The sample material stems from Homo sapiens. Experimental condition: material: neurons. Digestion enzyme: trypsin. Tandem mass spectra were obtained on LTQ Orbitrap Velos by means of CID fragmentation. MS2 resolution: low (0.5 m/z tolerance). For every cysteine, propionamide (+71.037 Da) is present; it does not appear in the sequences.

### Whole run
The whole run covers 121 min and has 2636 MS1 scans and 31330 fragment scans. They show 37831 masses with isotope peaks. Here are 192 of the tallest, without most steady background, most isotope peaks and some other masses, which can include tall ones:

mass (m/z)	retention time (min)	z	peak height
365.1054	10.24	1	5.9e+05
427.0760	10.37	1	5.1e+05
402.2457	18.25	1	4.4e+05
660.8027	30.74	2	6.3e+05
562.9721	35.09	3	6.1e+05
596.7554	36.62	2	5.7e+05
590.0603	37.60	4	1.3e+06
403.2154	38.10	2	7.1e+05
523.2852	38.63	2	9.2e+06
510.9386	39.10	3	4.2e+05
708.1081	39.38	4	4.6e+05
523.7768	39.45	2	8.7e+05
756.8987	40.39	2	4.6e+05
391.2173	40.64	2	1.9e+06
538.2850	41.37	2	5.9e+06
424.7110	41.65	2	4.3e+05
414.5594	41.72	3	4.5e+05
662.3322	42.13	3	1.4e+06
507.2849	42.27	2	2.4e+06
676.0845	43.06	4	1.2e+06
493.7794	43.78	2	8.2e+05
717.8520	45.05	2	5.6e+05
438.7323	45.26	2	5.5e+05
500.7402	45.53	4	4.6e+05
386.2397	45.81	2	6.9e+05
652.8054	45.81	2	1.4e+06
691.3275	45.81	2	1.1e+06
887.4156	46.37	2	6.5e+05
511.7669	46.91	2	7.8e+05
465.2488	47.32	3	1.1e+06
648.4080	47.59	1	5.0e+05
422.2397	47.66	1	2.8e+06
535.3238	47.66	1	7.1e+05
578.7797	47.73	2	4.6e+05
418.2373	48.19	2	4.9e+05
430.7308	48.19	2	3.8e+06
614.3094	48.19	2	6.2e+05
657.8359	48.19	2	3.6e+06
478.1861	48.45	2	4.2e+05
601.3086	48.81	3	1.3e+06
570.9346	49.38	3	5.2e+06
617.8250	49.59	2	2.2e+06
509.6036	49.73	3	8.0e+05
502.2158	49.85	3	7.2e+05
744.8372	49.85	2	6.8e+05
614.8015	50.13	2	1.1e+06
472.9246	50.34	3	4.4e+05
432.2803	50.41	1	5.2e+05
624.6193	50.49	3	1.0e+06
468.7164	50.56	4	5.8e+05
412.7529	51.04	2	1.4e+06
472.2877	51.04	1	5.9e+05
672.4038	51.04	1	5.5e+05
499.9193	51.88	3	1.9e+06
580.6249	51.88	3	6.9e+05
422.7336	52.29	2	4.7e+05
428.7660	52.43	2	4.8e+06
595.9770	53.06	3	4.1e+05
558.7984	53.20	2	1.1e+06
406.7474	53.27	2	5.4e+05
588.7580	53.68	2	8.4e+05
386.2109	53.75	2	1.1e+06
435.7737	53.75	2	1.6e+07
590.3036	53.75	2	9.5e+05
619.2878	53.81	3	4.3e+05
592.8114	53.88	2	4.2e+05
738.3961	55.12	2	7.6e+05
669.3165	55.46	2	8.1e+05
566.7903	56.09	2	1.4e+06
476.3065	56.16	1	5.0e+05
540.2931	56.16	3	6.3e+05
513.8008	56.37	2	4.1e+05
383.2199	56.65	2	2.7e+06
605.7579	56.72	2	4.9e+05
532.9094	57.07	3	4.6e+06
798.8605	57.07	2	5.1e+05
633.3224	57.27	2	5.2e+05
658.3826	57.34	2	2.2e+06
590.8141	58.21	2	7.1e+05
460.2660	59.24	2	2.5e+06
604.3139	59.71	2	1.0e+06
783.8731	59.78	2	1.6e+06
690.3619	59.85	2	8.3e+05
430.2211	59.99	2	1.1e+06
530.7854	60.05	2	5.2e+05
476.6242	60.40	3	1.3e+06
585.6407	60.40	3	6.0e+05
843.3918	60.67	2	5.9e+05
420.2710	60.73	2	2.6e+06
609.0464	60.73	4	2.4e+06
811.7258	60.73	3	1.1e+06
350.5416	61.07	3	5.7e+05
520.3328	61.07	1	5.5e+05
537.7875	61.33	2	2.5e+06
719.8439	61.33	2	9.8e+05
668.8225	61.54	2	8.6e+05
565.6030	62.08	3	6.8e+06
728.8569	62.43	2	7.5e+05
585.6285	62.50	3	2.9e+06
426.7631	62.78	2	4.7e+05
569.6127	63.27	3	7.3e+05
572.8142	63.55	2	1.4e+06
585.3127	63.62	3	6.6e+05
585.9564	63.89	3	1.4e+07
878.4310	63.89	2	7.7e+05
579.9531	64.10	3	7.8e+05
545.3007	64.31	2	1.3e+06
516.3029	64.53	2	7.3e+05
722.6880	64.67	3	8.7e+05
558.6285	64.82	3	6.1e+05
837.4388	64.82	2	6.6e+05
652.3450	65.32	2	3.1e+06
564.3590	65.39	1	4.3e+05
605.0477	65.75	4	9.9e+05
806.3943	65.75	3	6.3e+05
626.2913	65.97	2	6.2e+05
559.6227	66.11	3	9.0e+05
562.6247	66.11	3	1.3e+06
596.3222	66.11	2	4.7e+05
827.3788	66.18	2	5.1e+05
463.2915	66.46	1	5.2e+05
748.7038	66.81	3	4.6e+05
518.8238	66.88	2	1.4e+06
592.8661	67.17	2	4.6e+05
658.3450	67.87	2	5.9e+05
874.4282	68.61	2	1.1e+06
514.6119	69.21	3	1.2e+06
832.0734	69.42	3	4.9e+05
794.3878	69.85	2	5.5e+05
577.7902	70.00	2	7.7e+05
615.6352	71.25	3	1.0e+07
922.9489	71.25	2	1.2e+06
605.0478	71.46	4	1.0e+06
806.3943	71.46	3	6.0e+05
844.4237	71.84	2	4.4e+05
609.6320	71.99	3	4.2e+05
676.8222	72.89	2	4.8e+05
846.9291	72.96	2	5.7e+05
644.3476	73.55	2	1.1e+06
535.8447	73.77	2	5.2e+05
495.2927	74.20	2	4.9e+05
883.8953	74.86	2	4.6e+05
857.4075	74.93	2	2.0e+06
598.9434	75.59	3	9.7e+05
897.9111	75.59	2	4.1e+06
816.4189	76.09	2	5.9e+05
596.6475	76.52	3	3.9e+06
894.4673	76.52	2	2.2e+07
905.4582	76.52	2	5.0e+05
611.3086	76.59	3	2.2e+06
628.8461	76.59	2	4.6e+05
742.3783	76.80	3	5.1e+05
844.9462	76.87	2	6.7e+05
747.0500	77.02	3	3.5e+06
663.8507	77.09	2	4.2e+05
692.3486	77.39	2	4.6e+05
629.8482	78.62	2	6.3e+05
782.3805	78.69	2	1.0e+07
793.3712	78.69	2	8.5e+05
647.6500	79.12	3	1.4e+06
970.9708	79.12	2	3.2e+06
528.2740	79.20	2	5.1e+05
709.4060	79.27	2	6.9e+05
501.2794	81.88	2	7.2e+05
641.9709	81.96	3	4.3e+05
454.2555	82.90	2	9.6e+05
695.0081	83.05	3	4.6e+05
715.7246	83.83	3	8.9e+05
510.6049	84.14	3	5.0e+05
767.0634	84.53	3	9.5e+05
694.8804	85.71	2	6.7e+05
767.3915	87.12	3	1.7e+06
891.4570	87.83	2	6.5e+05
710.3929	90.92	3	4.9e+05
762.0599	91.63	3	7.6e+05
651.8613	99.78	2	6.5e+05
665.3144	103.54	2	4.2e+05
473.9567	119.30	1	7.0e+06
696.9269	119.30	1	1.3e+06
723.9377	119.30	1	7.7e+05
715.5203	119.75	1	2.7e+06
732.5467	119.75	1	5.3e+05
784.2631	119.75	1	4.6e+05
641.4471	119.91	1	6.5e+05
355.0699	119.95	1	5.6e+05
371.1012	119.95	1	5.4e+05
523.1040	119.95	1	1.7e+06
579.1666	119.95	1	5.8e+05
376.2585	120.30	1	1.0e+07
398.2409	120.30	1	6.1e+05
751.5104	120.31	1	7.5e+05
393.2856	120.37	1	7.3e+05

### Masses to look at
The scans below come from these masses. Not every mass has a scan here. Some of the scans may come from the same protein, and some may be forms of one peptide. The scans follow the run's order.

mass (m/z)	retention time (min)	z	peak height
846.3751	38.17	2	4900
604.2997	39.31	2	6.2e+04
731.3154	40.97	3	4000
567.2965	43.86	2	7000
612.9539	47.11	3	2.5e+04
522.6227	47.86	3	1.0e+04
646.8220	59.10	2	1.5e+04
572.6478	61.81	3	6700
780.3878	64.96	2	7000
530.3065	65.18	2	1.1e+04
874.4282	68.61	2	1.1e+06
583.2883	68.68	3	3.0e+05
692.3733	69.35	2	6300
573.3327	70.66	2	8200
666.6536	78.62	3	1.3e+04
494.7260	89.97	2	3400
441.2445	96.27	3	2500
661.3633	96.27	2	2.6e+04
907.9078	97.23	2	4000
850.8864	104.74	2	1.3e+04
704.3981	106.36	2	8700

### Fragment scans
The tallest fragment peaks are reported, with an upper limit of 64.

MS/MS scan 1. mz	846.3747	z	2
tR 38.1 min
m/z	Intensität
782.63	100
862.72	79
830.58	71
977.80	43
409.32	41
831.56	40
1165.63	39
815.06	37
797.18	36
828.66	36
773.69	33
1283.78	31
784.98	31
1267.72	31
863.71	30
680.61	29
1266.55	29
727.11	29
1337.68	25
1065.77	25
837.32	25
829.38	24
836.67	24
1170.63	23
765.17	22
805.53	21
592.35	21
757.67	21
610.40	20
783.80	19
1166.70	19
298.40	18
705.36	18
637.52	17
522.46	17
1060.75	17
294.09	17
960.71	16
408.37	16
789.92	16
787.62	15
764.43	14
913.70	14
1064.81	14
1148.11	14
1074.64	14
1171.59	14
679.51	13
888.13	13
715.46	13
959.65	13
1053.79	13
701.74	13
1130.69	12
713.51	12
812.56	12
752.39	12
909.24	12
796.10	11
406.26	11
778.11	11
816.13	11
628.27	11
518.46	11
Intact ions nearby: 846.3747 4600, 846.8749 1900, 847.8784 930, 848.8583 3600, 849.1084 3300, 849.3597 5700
What it could be:
1. AGPEATTSDPQDLDM(ox)K: confident, 99%
From: Paralemmin-1 (PALM, O75781)
Labelled peaks: 782.63 [y14^2+], 862.72 [y7], 830.58 [b9], 977.80 [y8], 409.32 [y3], 831.56 [b9 isotope], 1165.63 [y10], 1283.78 [b13], 863.71 [y7 isotope], 1266.55 [y11], 1337.68 [y12], 837.32 [parent-H2O^2+], 1170.63 [b12], 610.40 [b7-H2O], 1166.70 [y10 isotope], 637.52 [y5], 522.46 [y4], 294.09 [y2], 408.37 [b5-H2O], 1064.81 [y9], 1171.59 [b12 isotope], 715.46 [b8], 812.56 [b9-H2O], 628.27 [b7]

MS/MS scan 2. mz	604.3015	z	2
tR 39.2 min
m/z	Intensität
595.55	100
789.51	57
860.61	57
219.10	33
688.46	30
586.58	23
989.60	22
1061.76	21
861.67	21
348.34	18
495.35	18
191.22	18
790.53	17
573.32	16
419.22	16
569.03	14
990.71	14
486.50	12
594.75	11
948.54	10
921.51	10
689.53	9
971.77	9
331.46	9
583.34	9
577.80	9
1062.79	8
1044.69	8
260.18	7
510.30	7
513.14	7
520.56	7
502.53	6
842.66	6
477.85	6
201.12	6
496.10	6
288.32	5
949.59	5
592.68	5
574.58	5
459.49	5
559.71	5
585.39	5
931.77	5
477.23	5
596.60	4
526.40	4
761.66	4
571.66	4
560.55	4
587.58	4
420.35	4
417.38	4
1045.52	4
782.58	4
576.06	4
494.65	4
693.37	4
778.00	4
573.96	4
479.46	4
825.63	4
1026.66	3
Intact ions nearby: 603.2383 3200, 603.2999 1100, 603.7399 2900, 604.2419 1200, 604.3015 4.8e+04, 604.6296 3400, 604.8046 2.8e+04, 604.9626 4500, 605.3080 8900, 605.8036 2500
What it could be:
1. AFEATDNQAIK: confident, 99%
From: Myotrophin (MTPN, P58546)
Labelled peaks: 595.55 [parent-H2O^2+], 789.51 [y7], 860.61 [y8], 219.10 [b2], 688.46 [y6], 989.60 [y9], 1061.76 [b10], 861.67 [y8 isotope], 348.34 [b3], 495.35 [y9^2+], 191.22 [a2], 790.53 [y7 isotope], 573.32 [y5], 419.22 [b4], 569.03 [y10^2+], 990.71 [y9 isotope], 486.50 [y9-H2O^2+], 948.54 [b9], 689.53 [y6 isotope], 331.46 [y3], 1062.79 [b10 isotope], 1044.69 [b10-NH3], 260.18 [y2], 842.66 [y8-H2O], 201.12 [b2-H2O], 949.59 [b9 isotope], 459.49 [y4], 420.35 [b4 isotope], 1045.52 [b10-NH3 isotope]

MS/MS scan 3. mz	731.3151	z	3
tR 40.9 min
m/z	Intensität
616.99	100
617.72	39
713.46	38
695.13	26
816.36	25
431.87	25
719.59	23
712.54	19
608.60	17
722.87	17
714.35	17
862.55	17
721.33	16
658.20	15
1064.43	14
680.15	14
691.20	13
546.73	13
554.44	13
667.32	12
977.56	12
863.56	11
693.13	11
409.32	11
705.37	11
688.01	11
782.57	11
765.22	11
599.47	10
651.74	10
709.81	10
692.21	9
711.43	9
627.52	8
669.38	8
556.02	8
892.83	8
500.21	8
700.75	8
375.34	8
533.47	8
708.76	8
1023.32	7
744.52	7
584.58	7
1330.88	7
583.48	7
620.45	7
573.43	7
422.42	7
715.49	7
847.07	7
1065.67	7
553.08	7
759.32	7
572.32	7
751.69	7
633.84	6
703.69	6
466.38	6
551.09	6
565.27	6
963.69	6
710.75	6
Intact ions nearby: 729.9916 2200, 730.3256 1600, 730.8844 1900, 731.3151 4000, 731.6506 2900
Relative to scan 1, the neutral mass is about 500.19 Da heavier. The peaks in common include that scan's y3, y7, y8, y9 and y14^2+.
What it could be:
1. EENQAGPEATTSDPQDLDM(ox)K: confident, 99%
From: Paralemmin-1 (PALM, O75781)
Labelled peaks: 431.87 [y7^2+], 608.60 [b12^2+], 862.55 [y7], 1064.43 [y9], 554.44 [b5-H2O], 977.56 [y8], 863.56 [y7 isotope], 409.32 [y3], 705.37 [b14-H2O^2+], 782.57 [y14^2+], 765.22 [y6], 599.47 [b12-H2O^2+], 669.38 [y12^2+], 556.02 [b11-H2O^2+], 583.48 [y10^2+], 620.45 [y5-NH3], 572.32 [b5], 633.84 [y11^2+]

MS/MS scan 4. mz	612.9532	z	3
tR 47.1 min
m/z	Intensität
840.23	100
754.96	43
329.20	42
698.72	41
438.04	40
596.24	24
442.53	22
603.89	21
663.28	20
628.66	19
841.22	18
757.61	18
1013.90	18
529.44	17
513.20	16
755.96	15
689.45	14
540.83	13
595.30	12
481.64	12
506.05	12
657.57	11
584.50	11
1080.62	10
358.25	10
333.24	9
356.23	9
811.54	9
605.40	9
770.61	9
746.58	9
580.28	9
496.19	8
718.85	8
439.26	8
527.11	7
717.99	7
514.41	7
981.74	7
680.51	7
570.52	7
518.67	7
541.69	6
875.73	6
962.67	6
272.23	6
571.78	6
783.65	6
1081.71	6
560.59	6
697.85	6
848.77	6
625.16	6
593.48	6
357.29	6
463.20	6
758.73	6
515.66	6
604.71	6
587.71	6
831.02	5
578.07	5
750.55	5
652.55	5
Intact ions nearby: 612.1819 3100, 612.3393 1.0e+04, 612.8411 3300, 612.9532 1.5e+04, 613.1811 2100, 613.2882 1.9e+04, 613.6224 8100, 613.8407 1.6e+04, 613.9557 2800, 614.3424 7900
What it could be:
1. SAGDALHEGGGGAEDALGPR: confident, 99%
From: Formin-2 (FMN2, Q9NZ56)
Labelled peaks: 840.23 [y18^2+], 754.96 [b17^2+], 329.20 [y3], 698.72 [b16^2+], 442.53 [y4], 628.66 [y6], 757.61 [y7], 689.45 [b16-H2O^2+], 540.83 [b13^2+], 1080.62 [b13], 811.54 [y17^2+ or y8-NH3], 605.40 [b14^2+], 875.73 [y19^2+], 272.23 [y2], 783.65 [b18^2+], 1081.71 [b13 isotope], 593.48 [y13^2+], 758.73 [y7 isotope], 652.55 [b7]

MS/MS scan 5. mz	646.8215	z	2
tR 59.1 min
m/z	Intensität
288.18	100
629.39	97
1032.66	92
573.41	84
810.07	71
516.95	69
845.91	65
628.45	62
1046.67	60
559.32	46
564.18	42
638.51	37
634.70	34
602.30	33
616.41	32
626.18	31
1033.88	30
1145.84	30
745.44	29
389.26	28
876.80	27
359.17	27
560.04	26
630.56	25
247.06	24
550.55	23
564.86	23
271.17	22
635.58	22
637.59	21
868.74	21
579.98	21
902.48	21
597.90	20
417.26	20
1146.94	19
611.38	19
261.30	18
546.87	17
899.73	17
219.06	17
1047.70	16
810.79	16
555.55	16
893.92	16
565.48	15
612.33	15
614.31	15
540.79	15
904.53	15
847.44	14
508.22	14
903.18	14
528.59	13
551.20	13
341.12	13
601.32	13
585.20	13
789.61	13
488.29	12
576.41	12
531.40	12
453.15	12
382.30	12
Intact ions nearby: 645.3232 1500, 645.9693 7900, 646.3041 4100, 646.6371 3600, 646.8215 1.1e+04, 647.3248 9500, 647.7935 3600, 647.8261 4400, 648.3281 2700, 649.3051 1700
What it could be:
1. FVGIKDEDQLE: fairly confident, 95%
From: Thioredoxin, mitochondrial (TXN2, Q99757)
Labelled peaks: 1032.66 [b9], 573.41 [y10^2+ or b10^2+], 516.95 [b9^2+], 1046.67 [y9], 1145.84 [y10 or b10], 389.26 [y3], 247.06 [b2], 417.26 [b4], 261.30 [y2], 1047.70 [y9 isotope], 904.53 [b8], 789.61 [b7]

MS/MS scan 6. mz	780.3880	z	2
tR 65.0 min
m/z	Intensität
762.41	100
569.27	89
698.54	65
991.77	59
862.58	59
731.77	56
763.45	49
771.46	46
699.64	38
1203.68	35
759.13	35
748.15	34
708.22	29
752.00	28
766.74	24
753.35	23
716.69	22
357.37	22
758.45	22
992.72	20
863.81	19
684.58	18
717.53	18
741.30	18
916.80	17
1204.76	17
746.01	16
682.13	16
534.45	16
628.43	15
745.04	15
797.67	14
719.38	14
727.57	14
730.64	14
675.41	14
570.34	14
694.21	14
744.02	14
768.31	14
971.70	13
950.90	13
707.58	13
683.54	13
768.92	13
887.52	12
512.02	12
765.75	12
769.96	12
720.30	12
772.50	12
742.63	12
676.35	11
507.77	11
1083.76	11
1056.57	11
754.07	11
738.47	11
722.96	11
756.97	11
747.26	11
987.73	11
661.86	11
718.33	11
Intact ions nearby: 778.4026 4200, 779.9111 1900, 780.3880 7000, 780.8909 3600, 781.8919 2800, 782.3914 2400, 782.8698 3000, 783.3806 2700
What it could be:
1. RYLGDASVEPDPLQ: leaning, 75%
From: NADH dehydrogenase [ubiquinone] 1 beta subcomplex subunit 7 (NDUFB7, P17568), if the peptide is right
Labelled peaks: 569.27 [y5], 698.54 [y6], 862.58 [b8], 771.46 [parent-H2O^2+], 699.64 [y6 isotope], 1203.68 [b11], 357.37 [y3], 1204.76 [b11 isotope], 797.67 [y7], 570.34 [y5 isotope]

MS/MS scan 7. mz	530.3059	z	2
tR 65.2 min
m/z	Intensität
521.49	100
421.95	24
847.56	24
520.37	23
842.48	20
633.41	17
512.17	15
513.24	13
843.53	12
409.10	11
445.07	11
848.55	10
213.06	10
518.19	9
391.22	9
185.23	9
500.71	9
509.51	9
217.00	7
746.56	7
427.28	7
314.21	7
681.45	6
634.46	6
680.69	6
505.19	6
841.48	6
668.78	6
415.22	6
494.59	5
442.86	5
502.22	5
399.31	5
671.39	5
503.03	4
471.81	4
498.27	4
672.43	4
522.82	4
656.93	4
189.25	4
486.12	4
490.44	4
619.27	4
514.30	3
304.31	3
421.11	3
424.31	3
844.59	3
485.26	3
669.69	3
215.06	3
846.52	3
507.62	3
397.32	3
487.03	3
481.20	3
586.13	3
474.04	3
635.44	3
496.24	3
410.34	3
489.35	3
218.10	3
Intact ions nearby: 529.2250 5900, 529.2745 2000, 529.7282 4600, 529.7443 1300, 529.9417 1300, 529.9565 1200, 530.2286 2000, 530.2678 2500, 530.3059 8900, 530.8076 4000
What it could be:
1. VLTLLESER: confident, 99%
From: Small ribosomal subunit protein eS28 (RPS28, P62857)
Labelled peaks: 521.49 [parent-H2O^2+], 847.56 [y7], 520.37 [y4], 633.41 [y5], 848.55 [y7 isotope], 213.06 [b2], 391.22 [y3], 185.23 [a2], 746.56 [y6], 427.28 [b4], 314.21 [b3], 634.46 [y5 isotope], 502.22 [y4-H2O], 304.31 [y2]

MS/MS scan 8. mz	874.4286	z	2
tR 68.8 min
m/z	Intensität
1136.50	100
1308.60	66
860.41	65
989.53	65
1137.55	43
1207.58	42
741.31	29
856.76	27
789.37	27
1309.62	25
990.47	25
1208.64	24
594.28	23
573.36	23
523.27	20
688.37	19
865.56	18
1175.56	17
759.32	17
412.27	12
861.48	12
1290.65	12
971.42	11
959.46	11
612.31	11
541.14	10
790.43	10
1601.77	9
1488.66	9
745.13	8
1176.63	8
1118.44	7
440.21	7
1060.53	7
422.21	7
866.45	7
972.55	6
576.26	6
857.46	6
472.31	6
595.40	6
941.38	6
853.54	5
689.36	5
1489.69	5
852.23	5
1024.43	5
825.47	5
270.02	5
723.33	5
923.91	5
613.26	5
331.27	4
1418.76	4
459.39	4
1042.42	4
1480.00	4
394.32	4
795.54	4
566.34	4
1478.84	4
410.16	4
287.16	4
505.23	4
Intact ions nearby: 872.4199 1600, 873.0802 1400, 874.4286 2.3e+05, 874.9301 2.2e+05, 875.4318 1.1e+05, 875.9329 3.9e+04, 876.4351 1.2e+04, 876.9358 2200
Against scan 2, the neutral mass is about 540.25 Da heavier. Recurring here: that scan's y3, y4, y5, y6, y7, y8 and y9. Shifted by that mass: that scan's b2 to 759.32 (b8 here), b4 to 959.46 (b10 here), b9 to 1488.66 (b15 here), b10 to 1601.77 (b16 here).
What it could be:
1. GPDGLTAFEATDNQAIK: confident, 99%
From: Myotrophin (MTPN, P58546)
Labelled peaks: 1136.50 [y10], 1308.60 [y12], 860.41 [y8], 989.53 [y9], 1137.55 [y10 isotope], 1207.58 [y11], 741.31 [b8-H2O], 789.37 [y7], 1309.62 [y12 isotope], 990.47 [y9 isotope], 1208.64 [y11 isotope], 594.28 [b7-H2O], 573.36 [y5], 523.27 [b6-H2O], 688.37 [y6], 865.56 [parent-H2O^2+], 1175.56 [b12], 759.32 [b8], 412.27 [a5], 861.48 [y8 isotope], 1290.65 [y12-H2O], 971.42 [y9-H2O], 959.46 [b10], 612.31 [b7], 541.14 [b6], 790.43 [y7 isotope], 1601.77 [b16], 1488.66 [b15], 1176.63 [b12 isotope], 440.21 [b5], 1060.53 [b11], 422.21 [b5-H2O], 595.40 [b7-H2O isotope], 941.38 [b10-H2O], 689.36 [y6 isotope], 1489.69 [b15 isotope], 270.02 [b3], 613.26 [b7 isotope], 331.27 [y3], 459.39 [y4], 1042.42 [b11-H2O], 1480.00 [y14 isotope], 1478.84 [y14]

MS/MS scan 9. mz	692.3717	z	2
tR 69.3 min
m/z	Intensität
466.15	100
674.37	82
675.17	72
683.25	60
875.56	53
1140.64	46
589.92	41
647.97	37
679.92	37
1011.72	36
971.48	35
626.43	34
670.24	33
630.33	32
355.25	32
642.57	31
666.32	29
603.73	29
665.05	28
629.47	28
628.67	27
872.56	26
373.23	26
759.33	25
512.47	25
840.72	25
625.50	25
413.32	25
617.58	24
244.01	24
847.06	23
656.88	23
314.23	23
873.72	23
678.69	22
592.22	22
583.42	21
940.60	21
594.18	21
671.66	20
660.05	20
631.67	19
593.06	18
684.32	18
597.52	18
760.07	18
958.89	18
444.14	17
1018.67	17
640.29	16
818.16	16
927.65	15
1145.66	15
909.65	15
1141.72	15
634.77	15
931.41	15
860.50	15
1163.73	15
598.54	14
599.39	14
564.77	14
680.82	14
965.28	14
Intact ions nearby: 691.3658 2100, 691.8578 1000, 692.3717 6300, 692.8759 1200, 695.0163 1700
What it could be:
1. AELVVIEDAAEPK: confident, 99%
From: Paralemmin-1 (PALM, O75781)
Labelled peaks: 683.25 [parent-H2O^2+], 1140.64 [b11], 1011.72 [b10], 971.48 [y9], 630.33 [y6], 872.56 [y8], 373.23 [y3], 759.33 [y7], 512.47 [b5], 625.50 [b6], 413.32 [b4], 244.01 [y2], 656.88 [y12^2+], 314.23 [b3], 940.60 [b9], 444.14 [y4], 1141.72 [b11 isotope]

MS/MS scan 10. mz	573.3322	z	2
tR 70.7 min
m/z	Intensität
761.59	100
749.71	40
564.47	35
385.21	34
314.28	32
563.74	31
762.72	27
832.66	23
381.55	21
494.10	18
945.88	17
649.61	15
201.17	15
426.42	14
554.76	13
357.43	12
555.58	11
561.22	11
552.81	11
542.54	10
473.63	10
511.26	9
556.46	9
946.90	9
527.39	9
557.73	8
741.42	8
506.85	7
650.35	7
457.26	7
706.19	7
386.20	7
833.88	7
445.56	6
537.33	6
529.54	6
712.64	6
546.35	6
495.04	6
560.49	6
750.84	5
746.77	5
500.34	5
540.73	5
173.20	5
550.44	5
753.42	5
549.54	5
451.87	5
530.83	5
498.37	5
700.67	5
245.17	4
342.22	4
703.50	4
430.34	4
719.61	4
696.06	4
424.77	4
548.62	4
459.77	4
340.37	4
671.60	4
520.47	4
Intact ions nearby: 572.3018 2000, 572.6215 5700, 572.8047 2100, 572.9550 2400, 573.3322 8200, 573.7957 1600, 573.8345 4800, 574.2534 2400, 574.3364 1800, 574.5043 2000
What it could be:
1. AELAPAYAVLK: confident, 99%
From: NADPH-dependent 3-demethoxyubiquinone 3-hydroxylase, mitochondrial (COQ7, Q99807)
Labelled peaks: 761.59 [y7], 564.47 [parent-H2O^2+], 385.21 [b4], 314.28 [b3], 762.72 [y7 isotope], 832.66 [y8], 381.55 [y7^2+], 945.88 [y9], 201.17 [b2], 357.43 [a4], 473.63 [y9^2+], 946.90 [y9 isotope], 386.20 [b4 isotope], 173.20 [a2], 430.34 [y4]

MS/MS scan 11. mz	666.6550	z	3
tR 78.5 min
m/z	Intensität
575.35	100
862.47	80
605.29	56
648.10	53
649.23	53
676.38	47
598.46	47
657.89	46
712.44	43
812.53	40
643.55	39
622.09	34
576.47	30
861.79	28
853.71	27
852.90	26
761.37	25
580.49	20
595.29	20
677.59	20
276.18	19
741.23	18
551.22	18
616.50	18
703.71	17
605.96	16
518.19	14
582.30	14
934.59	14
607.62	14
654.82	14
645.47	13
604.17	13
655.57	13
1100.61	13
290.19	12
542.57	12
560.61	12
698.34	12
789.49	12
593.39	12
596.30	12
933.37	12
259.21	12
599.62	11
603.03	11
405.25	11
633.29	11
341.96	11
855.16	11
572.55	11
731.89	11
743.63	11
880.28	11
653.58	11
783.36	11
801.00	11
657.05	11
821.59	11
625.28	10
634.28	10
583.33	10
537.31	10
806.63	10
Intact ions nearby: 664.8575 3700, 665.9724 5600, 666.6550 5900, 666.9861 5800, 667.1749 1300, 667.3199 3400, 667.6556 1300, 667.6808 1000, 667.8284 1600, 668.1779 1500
What it could be:
1. SNPGGFGIAPHCLDEGTVR: confident, 98%
From: Centromere protein V (CENPV, Q7Z7K6)
Labelled peaks: 605.29 [b12^2+], 676.38 [y6], 812.53 [b16^2+], 551.22 [y9^2+], 518.19 [b11^2+], 1100.61 [y9], 789.49 [y7]

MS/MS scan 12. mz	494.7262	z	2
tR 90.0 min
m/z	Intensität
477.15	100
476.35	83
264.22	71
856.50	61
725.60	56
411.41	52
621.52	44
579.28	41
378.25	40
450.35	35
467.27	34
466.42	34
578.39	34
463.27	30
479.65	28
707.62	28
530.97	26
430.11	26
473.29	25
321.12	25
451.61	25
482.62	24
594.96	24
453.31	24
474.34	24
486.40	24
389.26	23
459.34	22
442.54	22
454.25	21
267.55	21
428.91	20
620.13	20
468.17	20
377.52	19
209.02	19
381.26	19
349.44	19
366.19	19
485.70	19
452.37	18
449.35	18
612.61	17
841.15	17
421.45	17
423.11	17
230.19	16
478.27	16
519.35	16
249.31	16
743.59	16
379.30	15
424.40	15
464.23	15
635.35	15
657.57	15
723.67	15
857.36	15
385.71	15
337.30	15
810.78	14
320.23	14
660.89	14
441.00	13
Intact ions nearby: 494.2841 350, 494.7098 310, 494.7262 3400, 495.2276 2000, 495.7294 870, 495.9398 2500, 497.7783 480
What it could be:
1. TEFLSFMN: fairly confident, 90%
From: Protein S100-A11 (S100A11, P31949)
Labelled peaks: 264.22 [y2], 856.50 [b7], 411.41 [y3], 378.25 [b3], 578.39 [b5], 473.29 [b4-H2O], 857.36 [b7 isotope]

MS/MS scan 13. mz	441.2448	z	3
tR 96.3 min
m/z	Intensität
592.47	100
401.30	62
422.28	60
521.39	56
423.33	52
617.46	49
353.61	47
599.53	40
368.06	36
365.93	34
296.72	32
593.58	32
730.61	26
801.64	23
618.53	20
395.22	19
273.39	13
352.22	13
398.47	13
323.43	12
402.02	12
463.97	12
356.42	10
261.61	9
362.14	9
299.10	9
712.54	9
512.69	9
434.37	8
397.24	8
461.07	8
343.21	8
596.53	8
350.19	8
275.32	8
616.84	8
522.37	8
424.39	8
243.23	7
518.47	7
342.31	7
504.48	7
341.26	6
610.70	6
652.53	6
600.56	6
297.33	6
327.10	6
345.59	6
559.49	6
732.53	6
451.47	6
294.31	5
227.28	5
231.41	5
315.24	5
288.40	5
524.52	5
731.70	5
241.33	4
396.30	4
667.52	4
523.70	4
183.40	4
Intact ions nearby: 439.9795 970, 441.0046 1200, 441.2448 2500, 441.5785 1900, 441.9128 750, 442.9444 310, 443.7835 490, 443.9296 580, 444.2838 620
What it could be:
1. CIESLIAVFQK: confident, 99%
From: Protein S100-A11 (S100A11, P31949)
Labelled peaks: 592.47 [y5], 401.30 [b7^2+], 422.28 [y3], 521.39 [y4], 617.46 [b5], 353.61 [y6^2+], 365.93 [b6^2+], 296.72 [y5^2+], 593.58 [y5 isotope], 730.61 [b6], 801.64 [b7 or y7-NH3], 618.53 [b5 isotope], 261.61 [y4^2+], 712.54 [b6-H2O], 275.32 [y2], 522.37 [y4 isotope], 524.52 [b9^2+], 731.70 [b6 isotope]

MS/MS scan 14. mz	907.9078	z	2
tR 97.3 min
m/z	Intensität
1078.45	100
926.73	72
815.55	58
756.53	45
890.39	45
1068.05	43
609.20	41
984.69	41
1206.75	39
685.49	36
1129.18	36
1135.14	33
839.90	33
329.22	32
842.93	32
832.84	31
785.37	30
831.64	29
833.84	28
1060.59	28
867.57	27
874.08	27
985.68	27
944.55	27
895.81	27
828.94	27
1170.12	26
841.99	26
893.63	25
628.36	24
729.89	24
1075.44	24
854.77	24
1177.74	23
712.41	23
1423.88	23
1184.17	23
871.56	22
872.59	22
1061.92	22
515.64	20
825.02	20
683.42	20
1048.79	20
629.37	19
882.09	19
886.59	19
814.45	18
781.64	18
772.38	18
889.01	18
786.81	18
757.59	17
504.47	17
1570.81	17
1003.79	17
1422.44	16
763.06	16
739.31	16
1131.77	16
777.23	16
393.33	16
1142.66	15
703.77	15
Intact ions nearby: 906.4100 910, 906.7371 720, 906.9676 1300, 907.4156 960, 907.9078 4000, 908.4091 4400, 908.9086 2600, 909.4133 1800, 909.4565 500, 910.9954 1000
What it could be:
1. LDTNSDGQLDFSEFLN: fairly confident, 85%
From: Protein S100-A11 (S100A11, P31949)
Labelled peaks: 756.53 [y6], 609.20 [y5], 984.69 [y8], 1206.75 [b11], 685.49 [b7-H2O], 831.64 [b8], 985.68 [y8 isotope], 944.55 [b9], 628.36 [b6-H2O], 871.56 [y7], 814.45 [b8-NH3], 757.59 [y6 isotope], 504.47 [y4-H2O], 393.33 [y3]

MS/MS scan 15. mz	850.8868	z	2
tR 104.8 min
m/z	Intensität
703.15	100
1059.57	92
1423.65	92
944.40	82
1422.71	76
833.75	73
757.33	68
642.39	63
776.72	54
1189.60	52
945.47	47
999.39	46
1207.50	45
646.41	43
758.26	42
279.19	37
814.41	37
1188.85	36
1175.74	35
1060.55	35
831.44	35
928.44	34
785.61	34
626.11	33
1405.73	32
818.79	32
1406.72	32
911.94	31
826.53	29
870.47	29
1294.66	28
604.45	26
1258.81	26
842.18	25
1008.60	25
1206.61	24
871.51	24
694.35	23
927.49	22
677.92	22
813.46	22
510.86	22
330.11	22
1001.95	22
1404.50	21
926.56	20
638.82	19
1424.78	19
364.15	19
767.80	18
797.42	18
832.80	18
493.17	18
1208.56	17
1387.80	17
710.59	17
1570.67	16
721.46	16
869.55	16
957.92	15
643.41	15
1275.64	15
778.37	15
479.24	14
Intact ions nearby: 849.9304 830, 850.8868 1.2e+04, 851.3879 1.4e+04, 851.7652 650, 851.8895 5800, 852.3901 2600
Relative to scan 14, the neutral mass is about 114.04 Da lighter. Shared peaks include that scan's b8, b9 and b11. Shifted by that mass: that scan's y3 to 279.19 (y2 here), y6 to 642.39 (y5 here), y7 to 757.33 (y6 here), y8 to 870.47 (y7 here).
What it could be:
1. LDTNSDGQLDFSEFL: confident, 99%
From: Protein S100-A11 (S100A11, P31949)
Labelled peaks: 1059.57 [b10], 944.40 [b9], 1422.71 [b13], 757.33 [y6], 642.39 [y5], 1189.60 [b11-NH3], 945.47 [b9 isotope], 646.41 [b6], 758.26 [y6 isotope], 279.19 [y2], 814.41 [b8-NH3], 1060.55 [b10 isotope], 831.44 [b8], 870.47 [y7], 842.18 [parent-H2O^2+], 1206.61 [b11], 927.49 [b9-NH3], 813.46 [b8-H2O], 330.11 [b3], 926.56 [b9-H2O], 1570.67 [y14-NH3], 643.41 [y5 isotope], 1275.64 [b12-H2O]

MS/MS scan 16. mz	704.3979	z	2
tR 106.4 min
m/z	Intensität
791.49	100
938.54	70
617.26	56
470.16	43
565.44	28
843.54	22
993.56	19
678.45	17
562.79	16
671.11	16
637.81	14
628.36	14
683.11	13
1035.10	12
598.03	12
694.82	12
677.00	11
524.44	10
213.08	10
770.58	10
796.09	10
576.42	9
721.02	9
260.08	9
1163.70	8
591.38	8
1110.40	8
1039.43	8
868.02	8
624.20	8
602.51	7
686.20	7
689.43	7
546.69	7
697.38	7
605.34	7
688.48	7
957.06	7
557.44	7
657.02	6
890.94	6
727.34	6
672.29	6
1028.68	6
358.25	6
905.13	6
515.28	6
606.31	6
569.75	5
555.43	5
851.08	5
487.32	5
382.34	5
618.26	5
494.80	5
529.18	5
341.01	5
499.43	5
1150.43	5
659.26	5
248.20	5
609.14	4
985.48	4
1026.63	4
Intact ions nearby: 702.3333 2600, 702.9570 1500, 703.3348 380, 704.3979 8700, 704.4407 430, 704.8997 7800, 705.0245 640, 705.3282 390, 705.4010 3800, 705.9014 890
What it could be:
1. FCSRIIAMGLLL: fairly confident, 95%
From: Formin-2 (FMN2, Q9NZ56)
Labelled peaks: 791.49 [b6], 617.26 [y6], 565.44 [b4], 843.54 [y8], 993.56 [b8], 678.45 [b5], 1163.70 [b10], 358.25 [y3], 618.26 [y6 isotope]

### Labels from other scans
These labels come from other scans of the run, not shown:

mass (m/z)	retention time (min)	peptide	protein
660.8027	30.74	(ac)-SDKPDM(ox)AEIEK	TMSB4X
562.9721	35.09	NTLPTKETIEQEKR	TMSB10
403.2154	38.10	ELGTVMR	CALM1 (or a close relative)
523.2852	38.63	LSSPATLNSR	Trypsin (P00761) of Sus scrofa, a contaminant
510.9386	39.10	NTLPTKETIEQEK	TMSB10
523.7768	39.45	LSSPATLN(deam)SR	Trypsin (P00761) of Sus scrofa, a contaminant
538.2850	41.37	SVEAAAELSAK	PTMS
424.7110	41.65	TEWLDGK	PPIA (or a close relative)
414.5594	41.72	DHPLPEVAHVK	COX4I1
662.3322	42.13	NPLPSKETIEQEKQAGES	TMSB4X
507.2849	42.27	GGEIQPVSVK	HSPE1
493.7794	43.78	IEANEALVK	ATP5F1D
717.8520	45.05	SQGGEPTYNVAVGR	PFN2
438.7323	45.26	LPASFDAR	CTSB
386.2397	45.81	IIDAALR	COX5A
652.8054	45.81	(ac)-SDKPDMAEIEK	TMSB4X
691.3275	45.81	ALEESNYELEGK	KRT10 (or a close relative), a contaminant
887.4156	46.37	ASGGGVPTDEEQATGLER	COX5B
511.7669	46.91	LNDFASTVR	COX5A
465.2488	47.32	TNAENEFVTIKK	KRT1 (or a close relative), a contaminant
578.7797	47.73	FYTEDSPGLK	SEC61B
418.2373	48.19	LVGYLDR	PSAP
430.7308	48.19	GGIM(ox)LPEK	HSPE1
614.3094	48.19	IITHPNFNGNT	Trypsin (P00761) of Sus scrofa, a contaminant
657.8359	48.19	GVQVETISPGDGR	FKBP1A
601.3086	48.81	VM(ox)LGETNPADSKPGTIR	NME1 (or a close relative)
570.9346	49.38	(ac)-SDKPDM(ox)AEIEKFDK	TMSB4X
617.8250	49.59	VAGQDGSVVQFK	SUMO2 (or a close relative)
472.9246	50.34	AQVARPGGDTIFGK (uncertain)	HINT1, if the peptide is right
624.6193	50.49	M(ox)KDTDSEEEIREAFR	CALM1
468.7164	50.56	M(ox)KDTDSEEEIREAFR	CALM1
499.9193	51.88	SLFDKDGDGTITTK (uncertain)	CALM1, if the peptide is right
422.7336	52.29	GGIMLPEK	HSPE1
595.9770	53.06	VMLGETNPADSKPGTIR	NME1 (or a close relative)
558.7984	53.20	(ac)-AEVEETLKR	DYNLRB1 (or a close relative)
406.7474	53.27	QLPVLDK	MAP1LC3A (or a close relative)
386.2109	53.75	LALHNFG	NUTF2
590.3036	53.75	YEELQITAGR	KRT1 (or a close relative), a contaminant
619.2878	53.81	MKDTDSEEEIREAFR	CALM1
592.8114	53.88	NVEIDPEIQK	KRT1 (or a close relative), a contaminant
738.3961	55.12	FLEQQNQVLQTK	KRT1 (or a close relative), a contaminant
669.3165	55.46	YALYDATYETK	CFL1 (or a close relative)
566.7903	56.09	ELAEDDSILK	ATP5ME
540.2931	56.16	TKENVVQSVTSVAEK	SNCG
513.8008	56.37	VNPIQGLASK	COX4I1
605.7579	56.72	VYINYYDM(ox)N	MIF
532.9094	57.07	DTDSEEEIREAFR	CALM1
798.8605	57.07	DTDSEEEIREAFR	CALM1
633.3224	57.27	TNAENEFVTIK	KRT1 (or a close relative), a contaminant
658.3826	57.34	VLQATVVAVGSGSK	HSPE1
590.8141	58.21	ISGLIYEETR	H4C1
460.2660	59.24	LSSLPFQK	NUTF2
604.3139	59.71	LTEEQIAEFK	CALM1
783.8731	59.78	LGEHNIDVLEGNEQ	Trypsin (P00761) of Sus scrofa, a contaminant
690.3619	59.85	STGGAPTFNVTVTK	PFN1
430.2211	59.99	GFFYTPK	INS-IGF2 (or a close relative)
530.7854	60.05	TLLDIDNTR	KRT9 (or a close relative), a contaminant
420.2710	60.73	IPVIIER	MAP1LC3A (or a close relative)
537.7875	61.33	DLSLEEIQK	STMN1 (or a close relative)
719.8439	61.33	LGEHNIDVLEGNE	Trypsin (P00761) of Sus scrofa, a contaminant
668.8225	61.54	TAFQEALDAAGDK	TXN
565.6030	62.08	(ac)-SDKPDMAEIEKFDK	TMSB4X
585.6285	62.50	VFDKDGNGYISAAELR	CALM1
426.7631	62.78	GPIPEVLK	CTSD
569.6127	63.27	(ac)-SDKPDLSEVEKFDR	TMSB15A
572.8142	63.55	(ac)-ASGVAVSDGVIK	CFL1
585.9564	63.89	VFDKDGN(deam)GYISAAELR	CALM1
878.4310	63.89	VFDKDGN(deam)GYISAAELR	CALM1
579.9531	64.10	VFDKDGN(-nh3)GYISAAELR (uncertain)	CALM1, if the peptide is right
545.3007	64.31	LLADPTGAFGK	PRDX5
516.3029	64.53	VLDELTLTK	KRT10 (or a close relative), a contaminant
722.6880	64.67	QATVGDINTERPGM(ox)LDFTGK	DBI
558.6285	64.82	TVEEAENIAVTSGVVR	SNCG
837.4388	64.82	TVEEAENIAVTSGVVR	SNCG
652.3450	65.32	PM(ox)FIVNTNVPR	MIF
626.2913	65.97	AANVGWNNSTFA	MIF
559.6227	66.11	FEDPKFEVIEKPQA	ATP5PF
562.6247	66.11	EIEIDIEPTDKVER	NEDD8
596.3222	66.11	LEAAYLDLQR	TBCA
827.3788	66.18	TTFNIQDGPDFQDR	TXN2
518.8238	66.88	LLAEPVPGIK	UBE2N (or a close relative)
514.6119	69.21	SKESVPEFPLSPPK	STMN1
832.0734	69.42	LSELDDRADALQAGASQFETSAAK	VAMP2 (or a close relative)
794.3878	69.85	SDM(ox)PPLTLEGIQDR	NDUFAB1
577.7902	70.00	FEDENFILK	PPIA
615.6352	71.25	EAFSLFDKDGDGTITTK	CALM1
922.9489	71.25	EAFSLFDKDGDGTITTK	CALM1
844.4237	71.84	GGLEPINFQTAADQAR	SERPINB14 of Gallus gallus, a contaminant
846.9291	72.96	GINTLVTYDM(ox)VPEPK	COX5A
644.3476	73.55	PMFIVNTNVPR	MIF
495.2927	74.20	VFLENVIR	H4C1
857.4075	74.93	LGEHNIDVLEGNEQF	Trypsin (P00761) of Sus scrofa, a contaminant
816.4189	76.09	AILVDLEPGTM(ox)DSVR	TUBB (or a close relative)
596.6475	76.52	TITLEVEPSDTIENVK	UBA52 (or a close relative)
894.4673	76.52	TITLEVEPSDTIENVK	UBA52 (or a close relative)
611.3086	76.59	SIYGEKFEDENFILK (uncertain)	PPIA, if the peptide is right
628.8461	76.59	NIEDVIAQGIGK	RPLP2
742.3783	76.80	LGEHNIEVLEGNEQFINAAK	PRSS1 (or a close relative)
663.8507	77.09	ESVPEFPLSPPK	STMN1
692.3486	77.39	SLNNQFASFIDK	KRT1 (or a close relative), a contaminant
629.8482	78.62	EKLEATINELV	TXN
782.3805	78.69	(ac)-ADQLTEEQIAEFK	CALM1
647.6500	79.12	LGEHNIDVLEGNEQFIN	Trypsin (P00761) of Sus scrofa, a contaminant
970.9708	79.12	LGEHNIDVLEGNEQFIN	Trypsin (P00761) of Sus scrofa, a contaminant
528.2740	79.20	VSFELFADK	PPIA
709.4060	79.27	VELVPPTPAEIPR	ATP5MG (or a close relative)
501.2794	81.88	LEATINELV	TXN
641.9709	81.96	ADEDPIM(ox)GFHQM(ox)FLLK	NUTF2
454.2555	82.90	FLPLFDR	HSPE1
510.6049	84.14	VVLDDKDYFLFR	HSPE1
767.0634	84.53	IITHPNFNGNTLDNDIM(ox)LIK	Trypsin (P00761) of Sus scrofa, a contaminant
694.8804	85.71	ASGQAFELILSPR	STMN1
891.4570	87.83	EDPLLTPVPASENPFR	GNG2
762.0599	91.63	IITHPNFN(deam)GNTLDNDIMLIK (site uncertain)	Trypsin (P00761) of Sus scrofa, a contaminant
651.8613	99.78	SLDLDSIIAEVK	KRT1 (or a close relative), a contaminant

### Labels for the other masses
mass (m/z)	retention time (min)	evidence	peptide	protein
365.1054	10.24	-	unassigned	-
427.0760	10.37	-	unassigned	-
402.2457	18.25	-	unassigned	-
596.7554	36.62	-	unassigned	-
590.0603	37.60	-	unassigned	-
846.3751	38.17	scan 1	AGPEATTSDPQDLDM(ox)K	PALM
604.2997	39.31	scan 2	AFEATDNQAIK	MTPN
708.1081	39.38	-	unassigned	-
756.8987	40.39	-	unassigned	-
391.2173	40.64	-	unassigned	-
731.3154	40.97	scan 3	EENQAGPEATTSDPQDLDM(ox)K	PALM
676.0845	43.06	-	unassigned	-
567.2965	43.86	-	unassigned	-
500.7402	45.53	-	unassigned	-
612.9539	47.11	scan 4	SAGDALHEGGGGAEDALGPR	FMN2
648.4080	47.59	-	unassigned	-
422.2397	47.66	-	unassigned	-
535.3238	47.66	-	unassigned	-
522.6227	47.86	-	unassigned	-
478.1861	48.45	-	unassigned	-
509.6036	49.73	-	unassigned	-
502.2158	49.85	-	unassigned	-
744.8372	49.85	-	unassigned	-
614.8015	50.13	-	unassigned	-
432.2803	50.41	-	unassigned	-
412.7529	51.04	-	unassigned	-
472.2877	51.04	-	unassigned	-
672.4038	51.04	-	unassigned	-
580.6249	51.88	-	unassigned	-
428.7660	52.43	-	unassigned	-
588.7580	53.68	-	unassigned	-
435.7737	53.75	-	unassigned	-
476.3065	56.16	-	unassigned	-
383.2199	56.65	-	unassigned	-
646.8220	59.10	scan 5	FVGIKDEDQLE	TXN2
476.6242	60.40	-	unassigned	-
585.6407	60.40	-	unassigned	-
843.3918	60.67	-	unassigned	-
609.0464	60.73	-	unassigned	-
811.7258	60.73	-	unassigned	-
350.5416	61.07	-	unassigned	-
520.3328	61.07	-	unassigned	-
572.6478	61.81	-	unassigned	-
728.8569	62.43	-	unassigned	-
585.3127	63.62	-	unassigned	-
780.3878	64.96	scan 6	RYLGDASVEPDPLQ (uncertain)	NDUFB7, if the peptide is right
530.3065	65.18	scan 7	VLTLLESER	RPS28
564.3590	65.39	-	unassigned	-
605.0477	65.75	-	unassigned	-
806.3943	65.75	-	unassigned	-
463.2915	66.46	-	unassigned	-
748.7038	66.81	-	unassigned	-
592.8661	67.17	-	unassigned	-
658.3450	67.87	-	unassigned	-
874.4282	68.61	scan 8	GPDGLTAFEATDNQAIK	MTPN
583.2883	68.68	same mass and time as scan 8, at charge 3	GPDGLTAFEATDNQAIK	MTPN
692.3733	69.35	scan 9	AELVVIEDAAEPK	PALM
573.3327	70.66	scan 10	AELAPAYAVLK	COQ7
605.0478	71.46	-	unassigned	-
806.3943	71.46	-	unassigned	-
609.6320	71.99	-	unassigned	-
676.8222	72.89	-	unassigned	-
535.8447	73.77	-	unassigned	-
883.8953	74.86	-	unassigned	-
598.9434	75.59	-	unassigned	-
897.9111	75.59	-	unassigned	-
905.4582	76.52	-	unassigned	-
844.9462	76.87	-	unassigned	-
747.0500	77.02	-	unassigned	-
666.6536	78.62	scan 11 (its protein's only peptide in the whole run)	SNPGGFGIAPHCLDEGTVR	CENPV (rests on one peptide)
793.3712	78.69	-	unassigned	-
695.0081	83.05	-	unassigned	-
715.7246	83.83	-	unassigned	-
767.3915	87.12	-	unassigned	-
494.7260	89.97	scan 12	TEFLSFMN	S100A11
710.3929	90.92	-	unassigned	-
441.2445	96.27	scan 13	CIESLIAVFQK	S100A11
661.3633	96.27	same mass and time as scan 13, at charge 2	CIESLIAVFQK	S100A11
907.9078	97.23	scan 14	LDTNSDGQLDFSEFLN	S100A11
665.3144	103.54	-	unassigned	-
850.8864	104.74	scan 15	LDTNSDGQLDFSEFL	S100A11
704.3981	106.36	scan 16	FCSRIIAMGLLL	FMN2
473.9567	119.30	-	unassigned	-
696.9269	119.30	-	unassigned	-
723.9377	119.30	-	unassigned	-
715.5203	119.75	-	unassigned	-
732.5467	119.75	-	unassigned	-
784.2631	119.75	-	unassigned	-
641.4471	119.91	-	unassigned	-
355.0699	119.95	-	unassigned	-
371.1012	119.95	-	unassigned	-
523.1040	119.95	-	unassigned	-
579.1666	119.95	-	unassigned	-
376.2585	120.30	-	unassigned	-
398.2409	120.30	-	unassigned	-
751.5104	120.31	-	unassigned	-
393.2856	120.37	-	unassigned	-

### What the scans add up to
- Scans 1, 3 and 9: 3 peptides of Paralemmin-1 (PALM, O75781). These scans cover residues 326-338 and 358-377 of its 387 residues.
- Scans 2 and 8: 2 peptides of Myotrophin (MTPN, P58546). These scans cover residues 98-114 of its 118 residues.
- Scans 4 and 16: 2 peptides of Formin-2 (FMN2, Q9NZ56). These scans cover residues 11-30 and 561-572 of its 1722 residues.
- Scans 12, 13, 14 and 15: 4 peptides of Protein S100-A11 (S100A11, P31949). These scans cover residues 13-23, 37-44 and 67-82 of its 105 residues.